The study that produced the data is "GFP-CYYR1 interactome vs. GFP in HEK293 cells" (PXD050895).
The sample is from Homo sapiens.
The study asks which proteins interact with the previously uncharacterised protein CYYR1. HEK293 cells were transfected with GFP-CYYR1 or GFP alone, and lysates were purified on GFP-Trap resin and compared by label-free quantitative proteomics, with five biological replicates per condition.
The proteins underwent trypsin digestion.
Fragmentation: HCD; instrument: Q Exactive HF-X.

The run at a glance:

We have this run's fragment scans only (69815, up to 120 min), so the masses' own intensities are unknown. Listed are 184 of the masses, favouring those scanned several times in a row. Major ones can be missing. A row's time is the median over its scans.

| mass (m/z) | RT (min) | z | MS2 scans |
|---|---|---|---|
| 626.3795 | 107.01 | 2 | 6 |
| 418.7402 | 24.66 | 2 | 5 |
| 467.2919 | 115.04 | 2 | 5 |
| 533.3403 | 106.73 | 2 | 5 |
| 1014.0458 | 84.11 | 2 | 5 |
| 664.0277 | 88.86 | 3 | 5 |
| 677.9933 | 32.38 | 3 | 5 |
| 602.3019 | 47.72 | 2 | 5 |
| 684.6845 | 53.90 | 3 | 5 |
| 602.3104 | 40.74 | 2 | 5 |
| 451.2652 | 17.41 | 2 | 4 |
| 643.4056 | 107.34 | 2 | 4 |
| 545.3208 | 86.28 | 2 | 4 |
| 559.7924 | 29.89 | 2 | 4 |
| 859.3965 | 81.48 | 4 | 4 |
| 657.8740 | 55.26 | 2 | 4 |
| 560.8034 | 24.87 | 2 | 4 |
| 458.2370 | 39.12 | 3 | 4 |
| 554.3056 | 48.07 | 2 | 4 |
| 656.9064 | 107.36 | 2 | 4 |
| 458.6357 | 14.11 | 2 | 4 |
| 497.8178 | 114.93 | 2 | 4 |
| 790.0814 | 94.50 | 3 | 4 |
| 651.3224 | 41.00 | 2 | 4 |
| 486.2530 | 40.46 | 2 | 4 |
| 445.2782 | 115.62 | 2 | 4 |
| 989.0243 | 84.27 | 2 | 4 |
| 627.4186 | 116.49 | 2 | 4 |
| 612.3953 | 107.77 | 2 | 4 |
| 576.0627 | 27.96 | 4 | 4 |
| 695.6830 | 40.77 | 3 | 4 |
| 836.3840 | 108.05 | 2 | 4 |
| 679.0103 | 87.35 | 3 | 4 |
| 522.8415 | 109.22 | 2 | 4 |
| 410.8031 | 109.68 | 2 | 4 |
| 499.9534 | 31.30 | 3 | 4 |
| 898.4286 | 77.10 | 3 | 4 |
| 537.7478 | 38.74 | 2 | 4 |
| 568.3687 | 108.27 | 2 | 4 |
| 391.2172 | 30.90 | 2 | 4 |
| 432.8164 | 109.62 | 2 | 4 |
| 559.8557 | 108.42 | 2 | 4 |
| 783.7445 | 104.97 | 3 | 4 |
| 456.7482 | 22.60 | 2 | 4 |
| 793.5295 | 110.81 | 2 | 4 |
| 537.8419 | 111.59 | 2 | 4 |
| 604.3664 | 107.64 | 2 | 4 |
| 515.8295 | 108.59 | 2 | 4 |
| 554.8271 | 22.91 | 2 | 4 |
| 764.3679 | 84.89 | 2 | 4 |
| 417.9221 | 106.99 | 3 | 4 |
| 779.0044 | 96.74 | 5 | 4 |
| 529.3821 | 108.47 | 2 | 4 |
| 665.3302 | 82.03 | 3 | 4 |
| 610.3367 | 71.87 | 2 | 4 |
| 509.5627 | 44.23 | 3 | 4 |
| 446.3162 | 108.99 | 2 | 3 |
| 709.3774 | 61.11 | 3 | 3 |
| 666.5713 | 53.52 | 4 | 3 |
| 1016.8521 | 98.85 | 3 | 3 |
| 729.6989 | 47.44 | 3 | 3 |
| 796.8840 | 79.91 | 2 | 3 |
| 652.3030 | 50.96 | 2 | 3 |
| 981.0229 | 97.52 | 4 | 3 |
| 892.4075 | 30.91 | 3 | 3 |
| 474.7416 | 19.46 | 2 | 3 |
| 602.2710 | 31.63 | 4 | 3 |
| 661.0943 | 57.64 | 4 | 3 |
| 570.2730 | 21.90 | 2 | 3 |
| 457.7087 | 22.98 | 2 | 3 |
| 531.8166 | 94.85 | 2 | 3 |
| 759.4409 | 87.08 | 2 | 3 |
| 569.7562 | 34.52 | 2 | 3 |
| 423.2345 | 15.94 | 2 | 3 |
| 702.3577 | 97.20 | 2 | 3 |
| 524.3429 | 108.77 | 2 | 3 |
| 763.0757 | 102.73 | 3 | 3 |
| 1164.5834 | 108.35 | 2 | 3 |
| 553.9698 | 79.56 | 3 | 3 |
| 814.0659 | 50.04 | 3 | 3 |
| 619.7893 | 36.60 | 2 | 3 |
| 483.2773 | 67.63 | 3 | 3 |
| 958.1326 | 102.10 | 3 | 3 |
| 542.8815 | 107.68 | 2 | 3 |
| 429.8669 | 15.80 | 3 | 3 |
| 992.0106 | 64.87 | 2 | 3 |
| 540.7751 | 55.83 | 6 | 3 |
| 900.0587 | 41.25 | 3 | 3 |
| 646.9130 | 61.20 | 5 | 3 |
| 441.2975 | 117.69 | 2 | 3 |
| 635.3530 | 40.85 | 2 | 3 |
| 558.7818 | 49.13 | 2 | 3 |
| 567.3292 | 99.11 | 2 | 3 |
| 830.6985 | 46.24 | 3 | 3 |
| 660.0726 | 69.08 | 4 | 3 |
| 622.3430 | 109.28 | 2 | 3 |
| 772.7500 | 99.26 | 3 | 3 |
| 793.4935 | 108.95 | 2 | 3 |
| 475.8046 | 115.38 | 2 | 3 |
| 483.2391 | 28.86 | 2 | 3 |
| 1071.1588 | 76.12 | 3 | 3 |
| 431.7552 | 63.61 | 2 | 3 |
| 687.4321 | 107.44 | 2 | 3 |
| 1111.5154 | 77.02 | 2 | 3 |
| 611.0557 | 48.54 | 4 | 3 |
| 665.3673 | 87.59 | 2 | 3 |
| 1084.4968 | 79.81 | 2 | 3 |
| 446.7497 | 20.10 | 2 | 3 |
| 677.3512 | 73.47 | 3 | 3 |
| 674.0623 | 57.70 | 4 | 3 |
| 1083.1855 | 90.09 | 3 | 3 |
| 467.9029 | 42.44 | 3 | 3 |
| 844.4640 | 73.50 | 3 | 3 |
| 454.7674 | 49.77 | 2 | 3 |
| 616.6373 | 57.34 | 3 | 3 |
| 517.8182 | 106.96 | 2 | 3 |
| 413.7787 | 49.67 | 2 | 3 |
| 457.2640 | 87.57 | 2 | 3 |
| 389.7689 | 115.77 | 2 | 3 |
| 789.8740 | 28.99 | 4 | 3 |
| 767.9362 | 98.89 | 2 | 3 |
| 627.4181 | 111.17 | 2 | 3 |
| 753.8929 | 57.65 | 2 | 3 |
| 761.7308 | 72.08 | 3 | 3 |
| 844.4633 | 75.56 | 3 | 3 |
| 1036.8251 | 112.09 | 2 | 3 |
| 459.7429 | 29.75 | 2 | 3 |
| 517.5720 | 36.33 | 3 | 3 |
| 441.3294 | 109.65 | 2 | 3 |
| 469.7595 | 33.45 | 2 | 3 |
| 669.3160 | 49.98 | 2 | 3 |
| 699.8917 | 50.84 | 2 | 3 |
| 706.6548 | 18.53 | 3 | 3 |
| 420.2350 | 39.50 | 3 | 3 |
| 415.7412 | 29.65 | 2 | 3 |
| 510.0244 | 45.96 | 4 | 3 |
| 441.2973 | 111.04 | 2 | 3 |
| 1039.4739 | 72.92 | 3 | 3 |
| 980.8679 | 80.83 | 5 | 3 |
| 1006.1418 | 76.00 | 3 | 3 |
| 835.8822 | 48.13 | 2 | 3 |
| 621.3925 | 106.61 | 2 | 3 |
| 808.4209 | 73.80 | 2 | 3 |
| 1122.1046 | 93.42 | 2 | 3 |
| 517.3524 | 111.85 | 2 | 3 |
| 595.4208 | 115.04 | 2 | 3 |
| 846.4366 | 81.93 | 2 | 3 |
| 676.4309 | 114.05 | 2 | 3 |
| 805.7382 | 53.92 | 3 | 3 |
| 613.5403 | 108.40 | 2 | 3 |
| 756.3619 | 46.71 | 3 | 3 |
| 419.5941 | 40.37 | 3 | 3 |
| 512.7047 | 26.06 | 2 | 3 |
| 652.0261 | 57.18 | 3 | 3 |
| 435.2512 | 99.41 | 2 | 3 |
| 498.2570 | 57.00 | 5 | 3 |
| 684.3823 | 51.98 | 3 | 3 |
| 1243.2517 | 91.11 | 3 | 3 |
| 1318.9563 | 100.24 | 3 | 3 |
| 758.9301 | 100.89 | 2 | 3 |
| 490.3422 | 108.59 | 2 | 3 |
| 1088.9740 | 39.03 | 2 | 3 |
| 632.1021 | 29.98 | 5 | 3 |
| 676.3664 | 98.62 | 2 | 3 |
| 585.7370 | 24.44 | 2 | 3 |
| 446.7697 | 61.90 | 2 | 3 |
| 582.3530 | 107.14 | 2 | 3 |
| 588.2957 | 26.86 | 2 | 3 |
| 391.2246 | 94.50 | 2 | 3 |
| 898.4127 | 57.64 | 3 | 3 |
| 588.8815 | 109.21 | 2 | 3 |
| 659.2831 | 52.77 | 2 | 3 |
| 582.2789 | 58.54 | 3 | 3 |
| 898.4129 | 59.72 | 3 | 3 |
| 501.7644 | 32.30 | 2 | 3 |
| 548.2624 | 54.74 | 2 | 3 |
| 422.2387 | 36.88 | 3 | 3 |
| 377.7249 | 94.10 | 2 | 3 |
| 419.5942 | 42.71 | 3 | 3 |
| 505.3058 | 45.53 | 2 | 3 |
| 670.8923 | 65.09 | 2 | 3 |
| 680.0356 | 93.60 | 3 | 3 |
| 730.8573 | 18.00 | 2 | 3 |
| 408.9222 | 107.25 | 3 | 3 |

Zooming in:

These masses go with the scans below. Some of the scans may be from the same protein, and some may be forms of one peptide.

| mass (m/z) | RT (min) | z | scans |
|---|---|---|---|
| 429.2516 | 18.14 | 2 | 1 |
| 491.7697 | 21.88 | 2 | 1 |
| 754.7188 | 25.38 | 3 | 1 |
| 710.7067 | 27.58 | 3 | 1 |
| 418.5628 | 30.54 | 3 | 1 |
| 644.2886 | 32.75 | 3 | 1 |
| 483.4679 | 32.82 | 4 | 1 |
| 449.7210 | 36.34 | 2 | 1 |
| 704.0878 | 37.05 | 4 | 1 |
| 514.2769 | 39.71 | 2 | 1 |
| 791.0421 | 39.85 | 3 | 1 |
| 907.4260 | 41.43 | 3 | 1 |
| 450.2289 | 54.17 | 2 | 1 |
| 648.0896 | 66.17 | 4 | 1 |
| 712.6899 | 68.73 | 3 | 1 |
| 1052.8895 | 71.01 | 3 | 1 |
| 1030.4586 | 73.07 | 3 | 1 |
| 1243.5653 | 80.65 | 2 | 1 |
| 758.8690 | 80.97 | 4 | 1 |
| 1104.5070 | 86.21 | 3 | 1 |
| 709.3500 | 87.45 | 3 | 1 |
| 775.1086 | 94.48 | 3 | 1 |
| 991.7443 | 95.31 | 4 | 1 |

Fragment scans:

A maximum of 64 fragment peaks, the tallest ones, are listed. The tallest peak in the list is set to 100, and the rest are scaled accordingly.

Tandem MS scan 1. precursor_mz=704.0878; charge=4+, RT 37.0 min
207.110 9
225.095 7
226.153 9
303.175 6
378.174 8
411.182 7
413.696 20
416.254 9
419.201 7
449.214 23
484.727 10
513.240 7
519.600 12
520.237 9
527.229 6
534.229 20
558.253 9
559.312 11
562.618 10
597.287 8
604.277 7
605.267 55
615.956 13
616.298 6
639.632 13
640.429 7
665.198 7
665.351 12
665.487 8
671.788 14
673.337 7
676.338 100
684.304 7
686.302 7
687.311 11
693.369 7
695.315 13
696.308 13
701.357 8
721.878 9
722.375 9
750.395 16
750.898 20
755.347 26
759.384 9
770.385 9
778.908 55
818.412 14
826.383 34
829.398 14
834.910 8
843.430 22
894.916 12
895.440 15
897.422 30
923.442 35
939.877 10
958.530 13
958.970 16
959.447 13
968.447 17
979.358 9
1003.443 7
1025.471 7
Ranking:
  (ac)-MDRPAAAAAAGCEGGGGPNPGPAGGRRPPR 90%
Protein: Phosphatidylinositol-3-phosphate phosphatase MTMR1 (MTMR1, Q13613)
Peaks accounted for:
mz,ion
378.174,b7++
413.696,b8++
449.214,b9++
484.727,b10++
513.240,b11++
519.600,y17+++
559.312,y11++
562.618,y18+++
615.956,y20+++
639.632,y21+++
684.304,b6
686.302,b15++
693.369,y14++
721.878,y15++
722.375,y15++ isotope
750.395,y16++
750.898,y16++ isotope
755.347,b7
770.385,y17-NH3++
778.908,y17++
826.383,b8
834.910,y18-NH3++
843.430,y18++
894.916,y19++
897.422,b9
923.442,y20++
958.970,y21++
968.447,b10
1025.471,b11

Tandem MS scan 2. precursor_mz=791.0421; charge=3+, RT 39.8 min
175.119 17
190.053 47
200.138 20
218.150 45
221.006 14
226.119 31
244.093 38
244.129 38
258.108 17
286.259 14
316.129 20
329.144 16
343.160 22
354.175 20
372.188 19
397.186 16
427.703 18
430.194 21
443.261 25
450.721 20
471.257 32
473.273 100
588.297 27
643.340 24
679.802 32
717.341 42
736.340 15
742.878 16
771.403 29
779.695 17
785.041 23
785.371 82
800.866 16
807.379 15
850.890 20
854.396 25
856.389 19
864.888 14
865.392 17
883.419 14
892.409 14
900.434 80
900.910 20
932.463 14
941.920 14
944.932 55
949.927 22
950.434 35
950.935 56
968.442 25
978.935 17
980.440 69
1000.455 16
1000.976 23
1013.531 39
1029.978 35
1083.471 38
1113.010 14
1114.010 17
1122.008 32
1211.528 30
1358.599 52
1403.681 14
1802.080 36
Ranking:
  KDQVTAQEIFQDNHEDGPTAK 99%
Protein: X-ray repair cross-complementing protein 5 (XRCC5, P13010)
Peaks accounted for:
mz,ion
200.138,y2-H2O
218.150,y2
226.119,b2-H2O
244.093,internal DQ
244.129,b2
258.108,internal QE
329.144,internal AQE
343.160,internal DQV
354.175,b3-H2O
372.188,b3
427.703,y8++
430.194,internal TAQE
443.261,a4
450.721,b8++
471.257,b4
473.273,y5
588.297,y6
643.340,b6
679.802,y12++
717.341,y7
736.340,y13++
771.403,b7
785.041,parent-H2O+++
785.371,parent-NH3+++
800.866,y14++
854.396,y8
856.389,y15-NH3++
864.888,y15++
865.392,y15++ isotope
883.419,b8-NH3
892.409,b15++
900.434,b8
941.920,y17-H2O++
949.927,b16++
950.434,y9-H2O
950.935,y17++
968.442,y9
1013.531,b9
1083.471,y10
1113.010,b20++
1122.008,y20++
1211.528,y11
1358.599,y12
1403.681,b12

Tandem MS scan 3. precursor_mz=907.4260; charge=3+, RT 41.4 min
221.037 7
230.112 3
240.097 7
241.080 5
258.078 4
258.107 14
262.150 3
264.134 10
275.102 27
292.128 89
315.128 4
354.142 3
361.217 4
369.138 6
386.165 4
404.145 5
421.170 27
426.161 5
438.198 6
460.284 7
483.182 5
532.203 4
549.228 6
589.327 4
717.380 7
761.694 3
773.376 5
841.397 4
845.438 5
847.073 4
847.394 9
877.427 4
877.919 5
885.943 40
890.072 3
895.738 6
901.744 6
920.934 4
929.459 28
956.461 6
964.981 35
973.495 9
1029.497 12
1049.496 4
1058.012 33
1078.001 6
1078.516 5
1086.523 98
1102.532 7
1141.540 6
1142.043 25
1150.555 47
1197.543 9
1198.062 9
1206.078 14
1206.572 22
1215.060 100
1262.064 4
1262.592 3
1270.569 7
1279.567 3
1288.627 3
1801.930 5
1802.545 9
Ranking:
  YQEQGGEASPQRTWEQQQEVVSR 99%
Protein: Drebrin-like protein (DBNL, Q9UJU6)
Peaks accounted for:
mz,ion
230.112,internal QE-CO
240.097,internal QE-H2O
258.107,internal QE
262.150,y2
264.134,a2
275.102,b2-NH3
292.128,b2
315.128,internal EQG
361.217,y3
386.165,internal QEQ
404.145,b3-NH3
421.170,b3
460.284,y4
532.203,b4-NH3
549.228,b4
589.327,y5
717.380,y6
773.376,y12++
845.438,y7
877.427,y14-NH3++
885.943,y14++
901.744,parent-NH3+++
920.934,y15-NH3++
929.459,y15++
956.461,y8-NH3
964.981,y16++
973.495,y8
1029.497,y17++
1049.496,y18-NH3++
1058.012,y18++
1078.001,y19-NH3++
1086.523,y19++
1102.532,y9
1141.540,y20-H2O++
1142.043,y20-NH3++
1150.555,y20++
1206.078,y21-H2O++
1206.572,y21-NH3++
1215.060,y21++
1270.569,y22-NH3++
1288.627,y10

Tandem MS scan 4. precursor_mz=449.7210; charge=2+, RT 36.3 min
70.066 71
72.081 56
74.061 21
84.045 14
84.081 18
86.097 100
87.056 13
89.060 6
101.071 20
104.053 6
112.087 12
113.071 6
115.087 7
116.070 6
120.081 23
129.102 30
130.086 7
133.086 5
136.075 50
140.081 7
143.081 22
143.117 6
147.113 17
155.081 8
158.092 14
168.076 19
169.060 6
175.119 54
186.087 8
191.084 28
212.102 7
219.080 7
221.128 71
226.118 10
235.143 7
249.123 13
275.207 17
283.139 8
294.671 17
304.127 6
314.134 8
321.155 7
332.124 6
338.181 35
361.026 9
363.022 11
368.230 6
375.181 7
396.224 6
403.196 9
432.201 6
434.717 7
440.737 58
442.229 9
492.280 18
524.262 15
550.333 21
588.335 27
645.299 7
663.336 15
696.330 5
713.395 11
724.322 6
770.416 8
Ranking: unknown

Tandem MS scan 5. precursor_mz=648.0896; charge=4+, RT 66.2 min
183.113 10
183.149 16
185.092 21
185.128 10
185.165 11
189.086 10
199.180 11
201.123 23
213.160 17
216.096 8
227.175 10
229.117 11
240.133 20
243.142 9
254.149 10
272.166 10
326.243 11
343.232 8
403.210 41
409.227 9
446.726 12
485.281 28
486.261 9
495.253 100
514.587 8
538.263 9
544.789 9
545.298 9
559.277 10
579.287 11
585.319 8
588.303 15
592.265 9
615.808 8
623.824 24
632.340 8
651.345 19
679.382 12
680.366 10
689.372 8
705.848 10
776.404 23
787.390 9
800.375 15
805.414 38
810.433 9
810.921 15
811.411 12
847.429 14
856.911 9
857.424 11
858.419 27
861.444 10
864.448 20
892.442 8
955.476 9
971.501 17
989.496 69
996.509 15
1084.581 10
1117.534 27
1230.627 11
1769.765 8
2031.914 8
Ranking:
  TSNTLEKDLDLLASVPSPSSSGSRK 90%
Protein: Stromal membrane-associated protein 2 (SMAP2, Q8WU79)
Peaks accounted for:
mz,ion
185.092,internal PS
185.128,internal LA
189.086,b2
199.180,internal LL-CO
201.123,internal DL-CO
216.096,internal NT
227.175,internal LL
229.117,internal DL
403.210,y8++
446.726,y9++
495.253,y10++
544.789,y11++
559.277,b10++
588.303,y12++
615.808,b11++
623.824,y13++
680.366,y14++
805.414,y8
892.442,y9
971.501,y10-H2O
989.496,y10
1084.581,y21-H2O++
1117.534,b10
1230.627,b11

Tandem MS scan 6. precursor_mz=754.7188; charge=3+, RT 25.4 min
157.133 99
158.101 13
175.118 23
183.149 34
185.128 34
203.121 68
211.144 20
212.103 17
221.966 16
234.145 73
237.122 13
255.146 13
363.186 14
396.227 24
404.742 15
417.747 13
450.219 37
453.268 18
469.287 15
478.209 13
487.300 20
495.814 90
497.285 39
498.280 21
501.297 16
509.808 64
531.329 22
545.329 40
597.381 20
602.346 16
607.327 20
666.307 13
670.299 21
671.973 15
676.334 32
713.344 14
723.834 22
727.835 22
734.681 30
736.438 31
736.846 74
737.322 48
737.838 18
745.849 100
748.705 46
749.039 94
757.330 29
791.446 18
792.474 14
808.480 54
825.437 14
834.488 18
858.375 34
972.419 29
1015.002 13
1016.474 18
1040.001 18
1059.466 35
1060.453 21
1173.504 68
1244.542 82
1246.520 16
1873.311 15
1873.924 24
Ranking:
  AIQRKPNPLANSNTSGYSESK 99%
Protein: E3 ubiquitin-protein ligase TRIP12 (TRIP12, Q14669)
Peaks accounted for:
mz,ion
157.133,a2
183.149,internal PL-CO
185.128,b2
211.144,internal PL
212.103,internal PN
234.145,y2
363.186,y3
396.227,b7-NH3++
404.742,b7++
450.219,y4
453.268,b8++
469.287,b4
478.209,y9-NH3++
501.297,b9-NH3++
509.808,b9++
545.329,b10++
597.381,b5
602.346,b11++
670.299,y6
727.835,y14++
748.705,parent-H2O+++
749.039,parent-NH3+++
757.330,y7
791.446,b7-NH3
808.480,b7
825.437,b16++
858.375,y8
972.419,y9
1015.002,b19++
1059.466,y10
1173.504,y11
1244.542,y12

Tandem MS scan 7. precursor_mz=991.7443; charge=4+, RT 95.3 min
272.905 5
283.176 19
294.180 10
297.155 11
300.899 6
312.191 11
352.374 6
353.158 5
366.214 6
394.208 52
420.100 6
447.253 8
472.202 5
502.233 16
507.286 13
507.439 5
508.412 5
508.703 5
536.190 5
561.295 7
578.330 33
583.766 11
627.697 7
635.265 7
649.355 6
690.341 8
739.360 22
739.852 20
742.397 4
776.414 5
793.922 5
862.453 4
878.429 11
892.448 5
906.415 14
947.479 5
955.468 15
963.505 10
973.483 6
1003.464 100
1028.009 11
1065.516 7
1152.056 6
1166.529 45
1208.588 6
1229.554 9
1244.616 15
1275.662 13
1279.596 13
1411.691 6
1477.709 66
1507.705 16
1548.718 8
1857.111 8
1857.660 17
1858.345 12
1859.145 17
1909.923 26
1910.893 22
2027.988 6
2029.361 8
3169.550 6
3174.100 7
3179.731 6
Ranking:
  AAVDDYPLPSHLDLPSFAPPAQLAPTIYPSEEGVTER 90%
Protein: Autophagy-related protein 2 homolog A (ATG2A, Q2TAZ0)
Peaks accounted for:
mz,ion
294.180,internal PTI-H2O
297.155,internal PAQ
312.191,internal PTI
394.208,internal PPAQ
472.202,b5
502.233,y9++
507.286,internal PPAQL
561.295,y5
578.330,internal PPAQLA
583.766,b11++
635.265,b6
690.341,y6
739.360,y13++
906.415,y8
955.468,b18++
1003.464,y9
1028.009,y19++
1152.056,b22++
1166.529,b11
1208.588,b23++
1279.596,y11
1477.709,y13
1507.705,b14
1548.718,y14
1909.923,b18

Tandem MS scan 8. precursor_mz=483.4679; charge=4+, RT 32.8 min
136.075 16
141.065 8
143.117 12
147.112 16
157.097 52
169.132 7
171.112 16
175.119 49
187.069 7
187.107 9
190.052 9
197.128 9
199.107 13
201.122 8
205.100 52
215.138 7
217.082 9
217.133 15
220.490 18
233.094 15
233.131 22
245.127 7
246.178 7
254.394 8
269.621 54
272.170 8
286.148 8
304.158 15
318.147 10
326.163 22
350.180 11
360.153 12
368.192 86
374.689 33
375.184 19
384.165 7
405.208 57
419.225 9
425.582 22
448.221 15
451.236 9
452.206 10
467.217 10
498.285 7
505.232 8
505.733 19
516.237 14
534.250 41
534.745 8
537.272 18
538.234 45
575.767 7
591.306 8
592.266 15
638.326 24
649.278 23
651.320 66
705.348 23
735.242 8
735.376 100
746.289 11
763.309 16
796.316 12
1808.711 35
Ranking:
  HREDIPFDGTNDETER 99%
Protein: RWD domain-containing protein 2B (RWDD2B, P57060)
Peaks accounted for:
mz,ion
175.119,y1
269.621,b4++
286.148,y2-H2O
304.158,y2
326.163,b5++
360.153,internal PFD
374.689,b6++
405.208,y3
448.221,b7++
505.733,b8++
516.237,y4-H2O
534.250,y4
538.234,b4
575.767,b10-H2O++
649.278,y5
651.320,b5
746.289,y6-NH3
763.309,y6

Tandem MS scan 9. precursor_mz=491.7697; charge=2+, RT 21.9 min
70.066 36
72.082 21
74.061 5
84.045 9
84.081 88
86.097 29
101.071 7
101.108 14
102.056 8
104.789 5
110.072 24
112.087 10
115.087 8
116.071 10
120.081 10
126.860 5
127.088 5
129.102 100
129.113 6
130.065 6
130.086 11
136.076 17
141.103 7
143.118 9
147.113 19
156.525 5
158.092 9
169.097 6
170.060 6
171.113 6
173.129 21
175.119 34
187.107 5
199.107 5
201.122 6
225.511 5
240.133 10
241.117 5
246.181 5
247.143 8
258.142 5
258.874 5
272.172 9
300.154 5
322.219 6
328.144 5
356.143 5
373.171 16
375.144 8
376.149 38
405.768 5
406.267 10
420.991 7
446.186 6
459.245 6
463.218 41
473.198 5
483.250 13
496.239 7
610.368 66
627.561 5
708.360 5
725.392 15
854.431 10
Ranking:
  KEDPQLPR 99%
Protein: Stromal membrane-associated protein 2 (SMAP2, Q8WU79)
Peaks accounted for:
mz,ion
70.066,imm(P)
84.045,imm(E-H2O)
84.081,imm(K-NH3)
86.097,imm(L/I)
101.071,imm(Q)
101.108,a1
102.056,imm(E)
112.087,imm(R-NH3)
129.113,imm(R)
158.092,y1-NH3
175.119,y1
240.133,b2-H2O
241.117,b2-NH3
258.142,b2
272.172,y2
356.143,b3-NH3
373.171,b3
483.250,parent-NH3++
610.368,y5
708.360,y6-NH3
725.392,y6
854.431,y7

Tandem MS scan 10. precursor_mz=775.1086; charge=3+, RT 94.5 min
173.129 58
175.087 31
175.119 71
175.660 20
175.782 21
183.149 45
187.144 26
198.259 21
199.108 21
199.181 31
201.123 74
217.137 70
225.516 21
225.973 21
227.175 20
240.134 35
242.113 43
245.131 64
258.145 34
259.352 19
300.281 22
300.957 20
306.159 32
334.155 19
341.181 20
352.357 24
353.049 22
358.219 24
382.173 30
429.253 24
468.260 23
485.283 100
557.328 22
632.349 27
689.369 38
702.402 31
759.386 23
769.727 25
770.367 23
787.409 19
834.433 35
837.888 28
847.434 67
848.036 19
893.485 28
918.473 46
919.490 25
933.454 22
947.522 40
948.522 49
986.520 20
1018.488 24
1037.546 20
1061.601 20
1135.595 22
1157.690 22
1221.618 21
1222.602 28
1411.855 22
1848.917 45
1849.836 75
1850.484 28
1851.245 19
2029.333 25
Ranking:
  MLLAHVDLIEKLLNYAPLEK 90%
Protein: DNA-directed RNA polymerases I, II, and III subunit RPABC5 (POLR2L, P62875)
Peaks accounted for:
mz,ion
217.137,a2
245.131,b2
258.145,y2-H2O
358.219,b3
429.253,b4
557.328,y5
632.349,b11++
834.433,y7
893.485,b8
947.522,y8

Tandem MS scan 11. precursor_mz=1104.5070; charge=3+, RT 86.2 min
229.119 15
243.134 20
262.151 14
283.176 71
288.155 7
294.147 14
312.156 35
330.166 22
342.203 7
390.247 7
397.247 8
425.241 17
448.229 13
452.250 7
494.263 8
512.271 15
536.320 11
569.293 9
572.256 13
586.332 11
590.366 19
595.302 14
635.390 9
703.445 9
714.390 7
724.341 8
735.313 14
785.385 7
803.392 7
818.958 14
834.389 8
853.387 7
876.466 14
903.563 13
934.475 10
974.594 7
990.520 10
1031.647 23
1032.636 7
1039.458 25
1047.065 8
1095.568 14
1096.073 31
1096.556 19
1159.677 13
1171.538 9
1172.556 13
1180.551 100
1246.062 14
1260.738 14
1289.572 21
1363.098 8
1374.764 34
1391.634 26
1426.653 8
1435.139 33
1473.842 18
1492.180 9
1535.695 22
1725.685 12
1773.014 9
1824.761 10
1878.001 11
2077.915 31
Ranking:
  ELSLSGFSMPGKPGVVCVE(-h2o)GP(ox)QSACEEFWSR 20%
  ELSLSGFSMPGKP(ox)GVVCVE(-h2o)GPQSACEEFWSR 15%
Protein: RWD domain-containing protein 2B (RWDD2B, P57060), if the peptide is right
Peaks accounted for (best match):
mz,ion
243.134,b2
262.151,y2
283.176,internal PGK
288.155,internal SLS
312.156,b3-H2O
330.166,b3
425.241,b4-H2O
448.229,y3
512.271,b5-H2O
536.320,internal PGKPGV
569.293,b6-H2O
595.302,y4
724.341,y5
803.392,b8-H2O
853.387,y6
1039.458,y19++
1171.538,y22-H2O++
1180.551,y22++
1246.062,y23++
1289.572,y24++
1363.098,y25++
1391.634,y26++
1426.653,y27-NH3++
1435.139,y27++
1725.685,y15
1824.761,y16
2077.915,y19

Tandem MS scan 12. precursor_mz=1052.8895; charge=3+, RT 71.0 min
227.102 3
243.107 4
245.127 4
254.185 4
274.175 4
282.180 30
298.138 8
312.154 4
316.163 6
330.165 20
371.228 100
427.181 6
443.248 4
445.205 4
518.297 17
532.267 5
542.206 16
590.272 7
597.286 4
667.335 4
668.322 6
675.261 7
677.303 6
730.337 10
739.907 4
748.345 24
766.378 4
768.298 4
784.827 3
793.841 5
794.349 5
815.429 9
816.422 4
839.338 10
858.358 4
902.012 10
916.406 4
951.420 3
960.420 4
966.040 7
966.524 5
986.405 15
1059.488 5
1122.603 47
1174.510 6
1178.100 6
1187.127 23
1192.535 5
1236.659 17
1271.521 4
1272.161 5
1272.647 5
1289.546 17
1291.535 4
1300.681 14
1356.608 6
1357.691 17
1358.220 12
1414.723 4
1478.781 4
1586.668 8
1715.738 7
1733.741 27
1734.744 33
Ranking:
  SLELNGAVEPSEGAPRAPPGPAGLSGGESLLVK 90%
Protein: Striatin-4 (STRN4, Q9NRL3)
Peaks accounted for:
mz,ion
243.107,internal NGA
312.154,b3-H2O
330.165,b3
443.248,b4
597.286,b6-NH3
667.335,b7-H2O
668.322,b7-NH3
739.907,y16++
902.012,y19++
966.040,y21++
1122.603,y24++
1178.100,b25++
1187.127,y25++
1236.659,y26++
1272.161,y27++
1300.681,y28++
1357.691,y29++
1478.781,y31++
Probable second peptide in the scan: TDKSSASAPDVDDPEAFPALA (2+, m/z 1052.49): y3 274.175, y4 371.228, y5 518.297, b8 748.345, y8 815.429, b10 960.420, b11 1059.488, b13 1289.546, b17 1733.741

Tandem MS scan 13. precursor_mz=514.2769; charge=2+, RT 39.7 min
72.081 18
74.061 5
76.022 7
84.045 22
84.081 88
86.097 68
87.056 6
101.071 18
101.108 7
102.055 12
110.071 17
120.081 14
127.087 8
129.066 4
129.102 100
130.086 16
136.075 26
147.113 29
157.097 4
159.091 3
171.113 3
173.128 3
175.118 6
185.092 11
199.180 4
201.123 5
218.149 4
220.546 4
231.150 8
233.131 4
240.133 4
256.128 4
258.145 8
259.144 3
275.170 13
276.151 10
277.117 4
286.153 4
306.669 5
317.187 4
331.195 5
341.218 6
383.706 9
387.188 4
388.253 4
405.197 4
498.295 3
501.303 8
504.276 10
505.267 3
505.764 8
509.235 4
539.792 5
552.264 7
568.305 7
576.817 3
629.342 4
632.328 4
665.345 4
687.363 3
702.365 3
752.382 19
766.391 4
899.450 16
Ranking:
  KFSIFEEK 99%
Protein: RWD domain-containing protein 2B (RWDD2B, P57060)
Peaks accounted for:
mz,ion
84.045,imm(E-H2O)
84.081,imm(K-NH3)
86.097,imm(L/I)
101.108,a1
102.055,imm(E)
120.081,imm(F)
129.102,y1-H2O
130.086,y1-NH3
147.113,y1
258.145,y2-H2O
259.144,b2-NH3
276.151,y2
387.188,y3-H2O
405.197,y3
505.267,parent-H2O++
505.764,parent-NH3++
552.264,y4
665.345,y5
752.382,y6
899.450,y7

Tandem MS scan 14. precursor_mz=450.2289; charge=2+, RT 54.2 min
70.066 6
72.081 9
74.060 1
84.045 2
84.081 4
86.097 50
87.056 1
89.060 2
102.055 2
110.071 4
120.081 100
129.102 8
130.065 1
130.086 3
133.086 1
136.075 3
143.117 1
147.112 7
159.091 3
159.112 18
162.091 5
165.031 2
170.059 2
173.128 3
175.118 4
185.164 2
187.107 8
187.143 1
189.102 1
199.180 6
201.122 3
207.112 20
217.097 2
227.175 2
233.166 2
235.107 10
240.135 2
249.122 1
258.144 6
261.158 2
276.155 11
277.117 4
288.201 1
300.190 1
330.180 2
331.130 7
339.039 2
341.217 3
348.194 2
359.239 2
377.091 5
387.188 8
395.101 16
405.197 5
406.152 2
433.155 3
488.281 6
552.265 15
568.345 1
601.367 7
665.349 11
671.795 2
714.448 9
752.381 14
Compared with scan 13, the neutral mass is about 128.10 Da lighter. Recurring here: scan 13's y1, y2, y3, y4, y5 and y6.
Ranking:
  FSIFEEK 99%
Protein: RWD domain-containing protein 2B (RWDD2B, P57060)
Peaks accounted for:
mz,ion
84.045,imm(E-H2O)
84.081,imm(K-NH3)
86.097,imm(L/I)
102.055,imm(E)
120.081,imm(F)
129.102,y1-H2O
130.086,y1-NH3
147.112,y1
173.128,internal SI-CO
201.122,internal SI
207.112,a2
217.097,b2-H2O
233.166,internal IF-CO
235.107,b2
249.122,internal FE-CO
258.144,y2-H2O
261.158,internal IF
276.155,y2
277.117,internal FE
330.180,b3-H2O
348.194,b3
387.188,y3-H2O
405.197,y3
552.265,y4
665.349,y5
752.381,y6
Probable second peptide in the scan: SVLLEAIR (2+, m/z 450.78): y1 175.118, b2 187.107, y2 288.201, b3 300.190, y3 359.239, y4 488.281, y5 601.367, y6 714.448

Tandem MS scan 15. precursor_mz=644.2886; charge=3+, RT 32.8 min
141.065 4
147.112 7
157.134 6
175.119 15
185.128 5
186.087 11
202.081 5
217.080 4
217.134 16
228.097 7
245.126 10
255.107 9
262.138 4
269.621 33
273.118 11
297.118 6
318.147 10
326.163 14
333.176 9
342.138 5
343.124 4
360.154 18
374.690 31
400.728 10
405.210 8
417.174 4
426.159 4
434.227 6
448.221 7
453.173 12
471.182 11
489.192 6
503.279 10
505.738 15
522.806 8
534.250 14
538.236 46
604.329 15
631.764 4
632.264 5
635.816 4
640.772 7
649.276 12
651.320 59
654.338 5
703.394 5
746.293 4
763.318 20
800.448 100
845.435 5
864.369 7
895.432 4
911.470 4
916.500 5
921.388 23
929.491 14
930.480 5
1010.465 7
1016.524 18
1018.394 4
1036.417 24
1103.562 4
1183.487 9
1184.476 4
Same neutral mass as scan 8, at another charge and at about the same time. The peaks in common include scan 8's b6++, b7++, b8++, y1, y3, y4, y5 and y6.
Ranking:
  HREDIPFDGTNDETER 99%
Protein: RWD domain-containing protein 2B (RWDD2B, P57060)
Peaks accounted for:
mz,ion
175.119,y1
217.134,internal PF-CO
245.126,internal PF
255.107,internal GTN-H2O
269.621,b4++
273.118,internal GTN
326.163,b5++
360.154,internal PFD
374.690,b6++
405.210,y3
417.174,internal PFDG
448.221,b7++
505.738,b8++
534.250,y4
538.236,b4
631.764,y11-H2O++
632.264,internal PFDGTN
640.772,y11++
649.276,y5
651.320,b5
746.293,y6-NH3
763.318,y6
864.369,y7
895.432,b7
921.388,y8
1010.465,b8
1036.417,y9
1183.487,y10

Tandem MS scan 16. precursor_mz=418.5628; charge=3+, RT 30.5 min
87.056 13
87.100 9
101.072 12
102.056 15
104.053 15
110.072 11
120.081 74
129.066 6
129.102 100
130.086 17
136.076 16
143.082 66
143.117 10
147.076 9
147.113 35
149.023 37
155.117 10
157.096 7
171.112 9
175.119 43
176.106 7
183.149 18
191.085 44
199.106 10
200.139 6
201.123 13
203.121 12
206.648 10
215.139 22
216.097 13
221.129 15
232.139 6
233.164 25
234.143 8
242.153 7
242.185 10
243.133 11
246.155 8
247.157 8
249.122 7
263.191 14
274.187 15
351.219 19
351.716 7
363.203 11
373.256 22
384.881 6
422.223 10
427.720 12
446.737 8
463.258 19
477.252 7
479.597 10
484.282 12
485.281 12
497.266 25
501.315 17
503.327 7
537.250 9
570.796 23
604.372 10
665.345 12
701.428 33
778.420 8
Ranking:
  LFTNLKDTSSK 99%
Protein: Cyclin-G-associated kinase (GAK, O14976)
Peaks accounted for:
mz,ion
87.056,imm(N)
120.081,imm(F)
129.102,y1-H2O
130.086,y1-NH3
147.113,y1
233.164,a2
234.143,y2
422.223,y4
446.737,y8++
497.266,y9++
537.250,y5
570.796,y10++
665.345,y6
778.420,y7

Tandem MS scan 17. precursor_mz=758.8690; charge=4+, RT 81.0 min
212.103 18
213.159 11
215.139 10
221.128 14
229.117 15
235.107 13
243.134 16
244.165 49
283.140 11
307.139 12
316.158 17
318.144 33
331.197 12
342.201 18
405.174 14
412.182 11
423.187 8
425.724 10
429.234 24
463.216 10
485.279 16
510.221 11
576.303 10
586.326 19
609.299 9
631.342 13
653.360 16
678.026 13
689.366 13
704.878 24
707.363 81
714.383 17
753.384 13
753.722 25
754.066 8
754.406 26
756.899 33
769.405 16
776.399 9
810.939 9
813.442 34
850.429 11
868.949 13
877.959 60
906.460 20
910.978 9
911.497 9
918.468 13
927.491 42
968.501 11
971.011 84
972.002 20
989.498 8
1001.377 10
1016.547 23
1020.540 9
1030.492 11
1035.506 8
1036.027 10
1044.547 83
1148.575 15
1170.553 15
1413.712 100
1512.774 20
Ranking:
  GGGYESESAYPNAELVFLEIHNIHVMR 90%
Protein: Phosphatidylinositol-3-phosphate phosphatase MTMR1 (MTMR1, Q13613)
Peaks accounted for:
mz,ion
631.342,y10++
678.026,y17+++
704.878,y11++
754.406,y12++
769.405,y6
810.939,y13++
906.460,y7
910.978,y15++
1001.377,b10
1016.547,y17++
1148.575,y9

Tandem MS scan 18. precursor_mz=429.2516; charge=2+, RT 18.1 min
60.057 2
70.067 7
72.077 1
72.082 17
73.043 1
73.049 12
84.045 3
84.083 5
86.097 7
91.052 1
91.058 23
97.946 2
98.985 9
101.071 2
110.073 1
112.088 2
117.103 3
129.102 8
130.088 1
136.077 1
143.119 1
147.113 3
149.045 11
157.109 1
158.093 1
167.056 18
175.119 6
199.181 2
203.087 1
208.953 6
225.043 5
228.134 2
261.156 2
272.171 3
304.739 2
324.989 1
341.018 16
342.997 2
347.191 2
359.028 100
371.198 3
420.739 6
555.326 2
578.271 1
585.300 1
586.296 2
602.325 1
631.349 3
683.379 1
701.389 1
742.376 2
Ranking:
  RVEGLQR 85%
  RVIQEGR 5%
Protein: Phosphatidylinositol-3-phosphate phosphatase MTMR1 (MTMR1, Q13613)
Peaks accounted for (best match):
mz,ion
72.082,imm(V)
84.045,imm(E-H2O)
86.097,imm(L/I)
101.071,imm(Q)
157.109,y1-H2O
158.093,y1-NH3
175.119,y1
420.739,parent-NH3++
555.326,b5
585.300,y5-NH3
602.325,y5
683.379,b6
701.389,y6

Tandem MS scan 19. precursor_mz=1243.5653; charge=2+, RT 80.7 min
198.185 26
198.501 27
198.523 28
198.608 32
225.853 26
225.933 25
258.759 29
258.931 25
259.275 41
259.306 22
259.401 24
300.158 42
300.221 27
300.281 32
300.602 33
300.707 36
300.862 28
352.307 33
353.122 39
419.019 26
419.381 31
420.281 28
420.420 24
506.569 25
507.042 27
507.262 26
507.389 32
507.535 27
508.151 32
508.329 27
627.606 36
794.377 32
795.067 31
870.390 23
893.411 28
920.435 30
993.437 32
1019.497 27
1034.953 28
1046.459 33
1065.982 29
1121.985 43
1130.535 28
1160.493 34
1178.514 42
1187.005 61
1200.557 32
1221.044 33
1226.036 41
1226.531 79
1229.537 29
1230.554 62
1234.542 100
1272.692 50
Ranking: unidentified

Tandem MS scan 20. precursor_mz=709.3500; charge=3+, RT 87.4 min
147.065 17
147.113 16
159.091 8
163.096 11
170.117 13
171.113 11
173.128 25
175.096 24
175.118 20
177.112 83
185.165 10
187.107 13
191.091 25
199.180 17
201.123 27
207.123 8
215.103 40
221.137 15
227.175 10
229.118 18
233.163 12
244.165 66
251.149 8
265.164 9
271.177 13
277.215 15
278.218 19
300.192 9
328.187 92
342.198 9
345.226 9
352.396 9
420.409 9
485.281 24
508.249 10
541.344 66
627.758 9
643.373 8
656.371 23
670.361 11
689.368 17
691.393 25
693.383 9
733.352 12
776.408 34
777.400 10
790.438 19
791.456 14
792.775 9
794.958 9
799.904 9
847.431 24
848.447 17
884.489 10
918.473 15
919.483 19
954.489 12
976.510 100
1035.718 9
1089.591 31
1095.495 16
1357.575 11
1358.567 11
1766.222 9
Ranking:
  (pyro)-QETSLTSHDLFDIDPVVAR 90%
Protein: E3 ubiquitin-protein ligase TRIP12 (TRIP12, Q14669)
Peaks accounted for:
mz,ion
175.118,y1
271.177,y5++
345.226,y3
541.344,y5
656.371,y6
884.489,y8
1095.495,b10
1357.575,b12
1358.567,b12 isotope
Probable second peptide in the scan: VDLLGEFQSALPK (2+, m/z 708.89): y1 147.113, b2 215.103, y2 244.165, b3 328.187, y6 643.373, y8 919.483, y9 976.510, y10 1089.591

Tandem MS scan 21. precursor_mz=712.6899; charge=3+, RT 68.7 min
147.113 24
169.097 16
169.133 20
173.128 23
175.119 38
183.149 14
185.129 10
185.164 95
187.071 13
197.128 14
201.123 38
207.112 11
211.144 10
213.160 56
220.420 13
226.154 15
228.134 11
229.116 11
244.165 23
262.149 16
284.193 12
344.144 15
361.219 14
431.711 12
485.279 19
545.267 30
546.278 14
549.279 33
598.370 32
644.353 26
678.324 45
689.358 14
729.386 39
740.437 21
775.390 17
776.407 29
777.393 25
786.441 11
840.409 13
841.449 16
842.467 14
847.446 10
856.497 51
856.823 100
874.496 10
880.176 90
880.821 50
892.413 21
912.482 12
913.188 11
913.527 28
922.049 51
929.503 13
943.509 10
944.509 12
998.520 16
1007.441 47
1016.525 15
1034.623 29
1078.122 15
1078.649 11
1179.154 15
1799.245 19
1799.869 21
Ranking:
  VRASLSDLSSLDDVEGMSVR 99%
Protein: E3 ubiquitin-protein ligase RNF34 (RNF34, Q969K3)
Peaks accounted for:
mz,ion
175.119,y1
344.144,internal LDD
361.219,y3
549.279,y5
678.324,y6
729.386,b7
777.393,y7
842.467,b8
892.413,y8
912.482,b9-NH3
929.503,b9
998.520,b10-H2O
1007.441,y9
1016.525,b10

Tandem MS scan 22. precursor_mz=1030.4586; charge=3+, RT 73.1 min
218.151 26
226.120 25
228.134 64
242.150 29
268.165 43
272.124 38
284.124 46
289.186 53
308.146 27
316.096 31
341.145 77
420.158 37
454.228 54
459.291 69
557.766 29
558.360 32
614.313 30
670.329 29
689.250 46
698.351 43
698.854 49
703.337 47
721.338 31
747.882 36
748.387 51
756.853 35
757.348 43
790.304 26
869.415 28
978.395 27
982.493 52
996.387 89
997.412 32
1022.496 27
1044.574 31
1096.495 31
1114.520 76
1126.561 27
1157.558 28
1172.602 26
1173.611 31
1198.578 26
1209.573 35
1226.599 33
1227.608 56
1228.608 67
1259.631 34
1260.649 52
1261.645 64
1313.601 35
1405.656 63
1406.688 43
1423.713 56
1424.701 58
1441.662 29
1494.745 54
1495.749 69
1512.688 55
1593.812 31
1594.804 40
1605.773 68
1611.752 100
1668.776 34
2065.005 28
Ranking: no peptide assigned
Part of the spectrum fits: AGVVANDAGDRVTPAVVAYSENEEIVGLAAK (3+, m/z 1029.20): y2 218.151, b3 228.134, y3 289.186, y5 459.291, y6 558.360, b8 698.351

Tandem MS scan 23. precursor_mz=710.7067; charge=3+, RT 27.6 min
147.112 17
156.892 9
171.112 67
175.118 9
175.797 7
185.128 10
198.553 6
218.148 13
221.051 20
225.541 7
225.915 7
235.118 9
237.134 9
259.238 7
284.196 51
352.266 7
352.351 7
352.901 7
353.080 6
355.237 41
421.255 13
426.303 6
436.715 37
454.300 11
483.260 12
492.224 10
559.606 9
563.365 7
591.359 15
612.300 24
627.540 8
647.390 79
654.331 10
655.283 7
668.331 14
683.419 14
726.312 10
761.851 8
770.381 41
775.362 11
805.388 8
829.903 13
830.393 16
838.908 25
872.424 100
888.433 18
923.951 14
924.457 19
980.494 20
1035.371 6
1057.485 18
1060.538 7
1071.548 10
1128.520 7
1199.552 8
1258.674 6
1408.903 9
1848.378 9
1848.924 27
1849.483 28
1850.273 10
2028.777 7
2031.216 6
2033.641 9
Ranking:
  AVLAVHPDKAAGQPYEQHAK 99%
Protein: Cyclin-G-associated kinase (GAK, O14976)
Peaks accounted for:
mz,ion
147.112,y1
171.112,b2
185.128,internal LA
218.148,y2
235.118,internal HP
237.134,internal VH
284.196,b3
355.237,b4
421.255,internal LAVH
426.303,a5
436.715,y7++
454.300,b5
483.260,y4
492.224,y8-NH3++
563.365,a6
591.359,b6
612.300,y5
655.283,internal PYEQH
726.312,internal PYEQHA
761.851,y14-NH3++
770.381,y14++
775.362,y6
829.903,y15-H2O++
830.393,y15-NH3++
838.908,y15++
872.424,y7
888.433,y16++
923.951,y17++
924.457,y17++ isotope
980.494,y18++
1057.485,y9
1128.520,y10
1199.552,y11
1258.674,b13

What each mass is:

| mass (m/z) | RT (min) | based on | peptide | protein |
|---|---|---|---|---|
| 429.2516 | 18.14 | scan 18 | RVEGLQR | MTMR1 |
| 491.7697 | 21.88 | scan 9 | KEDPQLPR | SMAP2 |
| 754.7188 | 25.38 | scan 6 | AIQRKPNPLANSNTSGYSESK | TRIP12 |
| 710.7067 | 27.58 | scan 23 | AVLAVHPDKAAGQPYEQHAK | GAK |
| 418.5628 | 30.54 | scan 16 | LFTNLKDTSSK | GAK |
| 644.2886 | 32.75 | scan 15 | HREDIPFDGTNDETER | RWDD2B |
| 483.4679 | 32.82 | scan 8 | HREDIPFDGTNDETER | RWDD2B |
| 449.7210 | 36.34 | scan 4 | unknown | - |
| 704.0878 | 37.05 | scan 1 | (ac)-MDRPAAAAAAGCEGGGGPNPGPAGGRRPPR | MTMR1 |
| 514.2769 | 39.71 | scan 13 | KFSIFEEK | RWDD2B |
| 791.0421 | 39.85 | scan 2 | KDQVTAQEIFQDNHEDGPTAK | XRCC5 |
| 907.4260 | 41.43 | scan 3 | YQEQGGEASPQRTWEQQQEVVSR | DBNL |
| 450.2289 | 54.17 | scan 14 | FSIFEEK | RWDD2B |
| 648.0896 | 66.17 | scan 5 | TSNTLEKDLDLLASVPSPSSSGSRK | SMAP2 |
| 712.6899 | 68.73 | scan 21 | VRASLSDLSSLDDVEGMSVR | RNF34 |
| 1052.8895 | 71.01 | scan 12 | SLELNGAVEPSEGAPRAPPGPAGLSGGESLLVK | STRN4 |
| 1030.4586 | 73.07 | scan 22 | unknown | - |
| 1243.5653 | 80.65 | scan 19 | unknown | - |
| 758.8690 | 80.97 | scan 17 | GGGYESESAYPNAELVFLEIHNIHVMR | MTMR1 |
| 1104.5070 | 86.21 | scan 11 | ELSLSGFSMPGKPGVVCVE(-h2o)GP(ox)QSACEEFWSR (only a guess) | RWDD2B, if the peptide is right |
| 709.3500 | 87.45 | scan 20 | (pyro)-QETSLTSHDLFDIDPVVAR | TRIP12 |
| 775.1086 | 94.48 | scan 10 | MLLAHVDLIEKLLNYAPLEK | POLR2L |
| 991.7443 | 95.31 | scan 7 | AAVDDYPLPSHLDLPSFAPPAQLAPTIYPSEEGVTER | ATG2A |

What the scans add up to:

- Scans 1, 17 and 18: 3 peptides of Phosphatidylinositol-3-phosphate phosphatase MTMR1 (MTMR1, Q13613). These scans cover residues 1-30, 355-381 and 631-637 of its 665 residues.
- Scans 5 and 9: 2 peptides of Stromal membrane-associated protein 2 (SMAP2, Q8WU79). These scans cover residues 167-174 and 203-227 of its 429 residues.
- Scans 6 and 20: 2 peptides of E3 ubiquitin-protein ligase TRIP12 (TRIP12, Q14669). These scans cover residues 795-815 and 1729-1747 of its 1992 residues.
- Scans 8, 13, 14 and 15: 3 peptides of RWD domain-containing protein 2B (RWDD2B, P57060). These scans cover residues 255-270 and 273-280 of its 319 residues. Scan 11 may belong here too.
- Scans 16 and 23: 2 peptides of Cyclin-G-associated kinase (GAK, O14976). These scans cover residues 385-395 and 1270-1289 of its 1311 residues.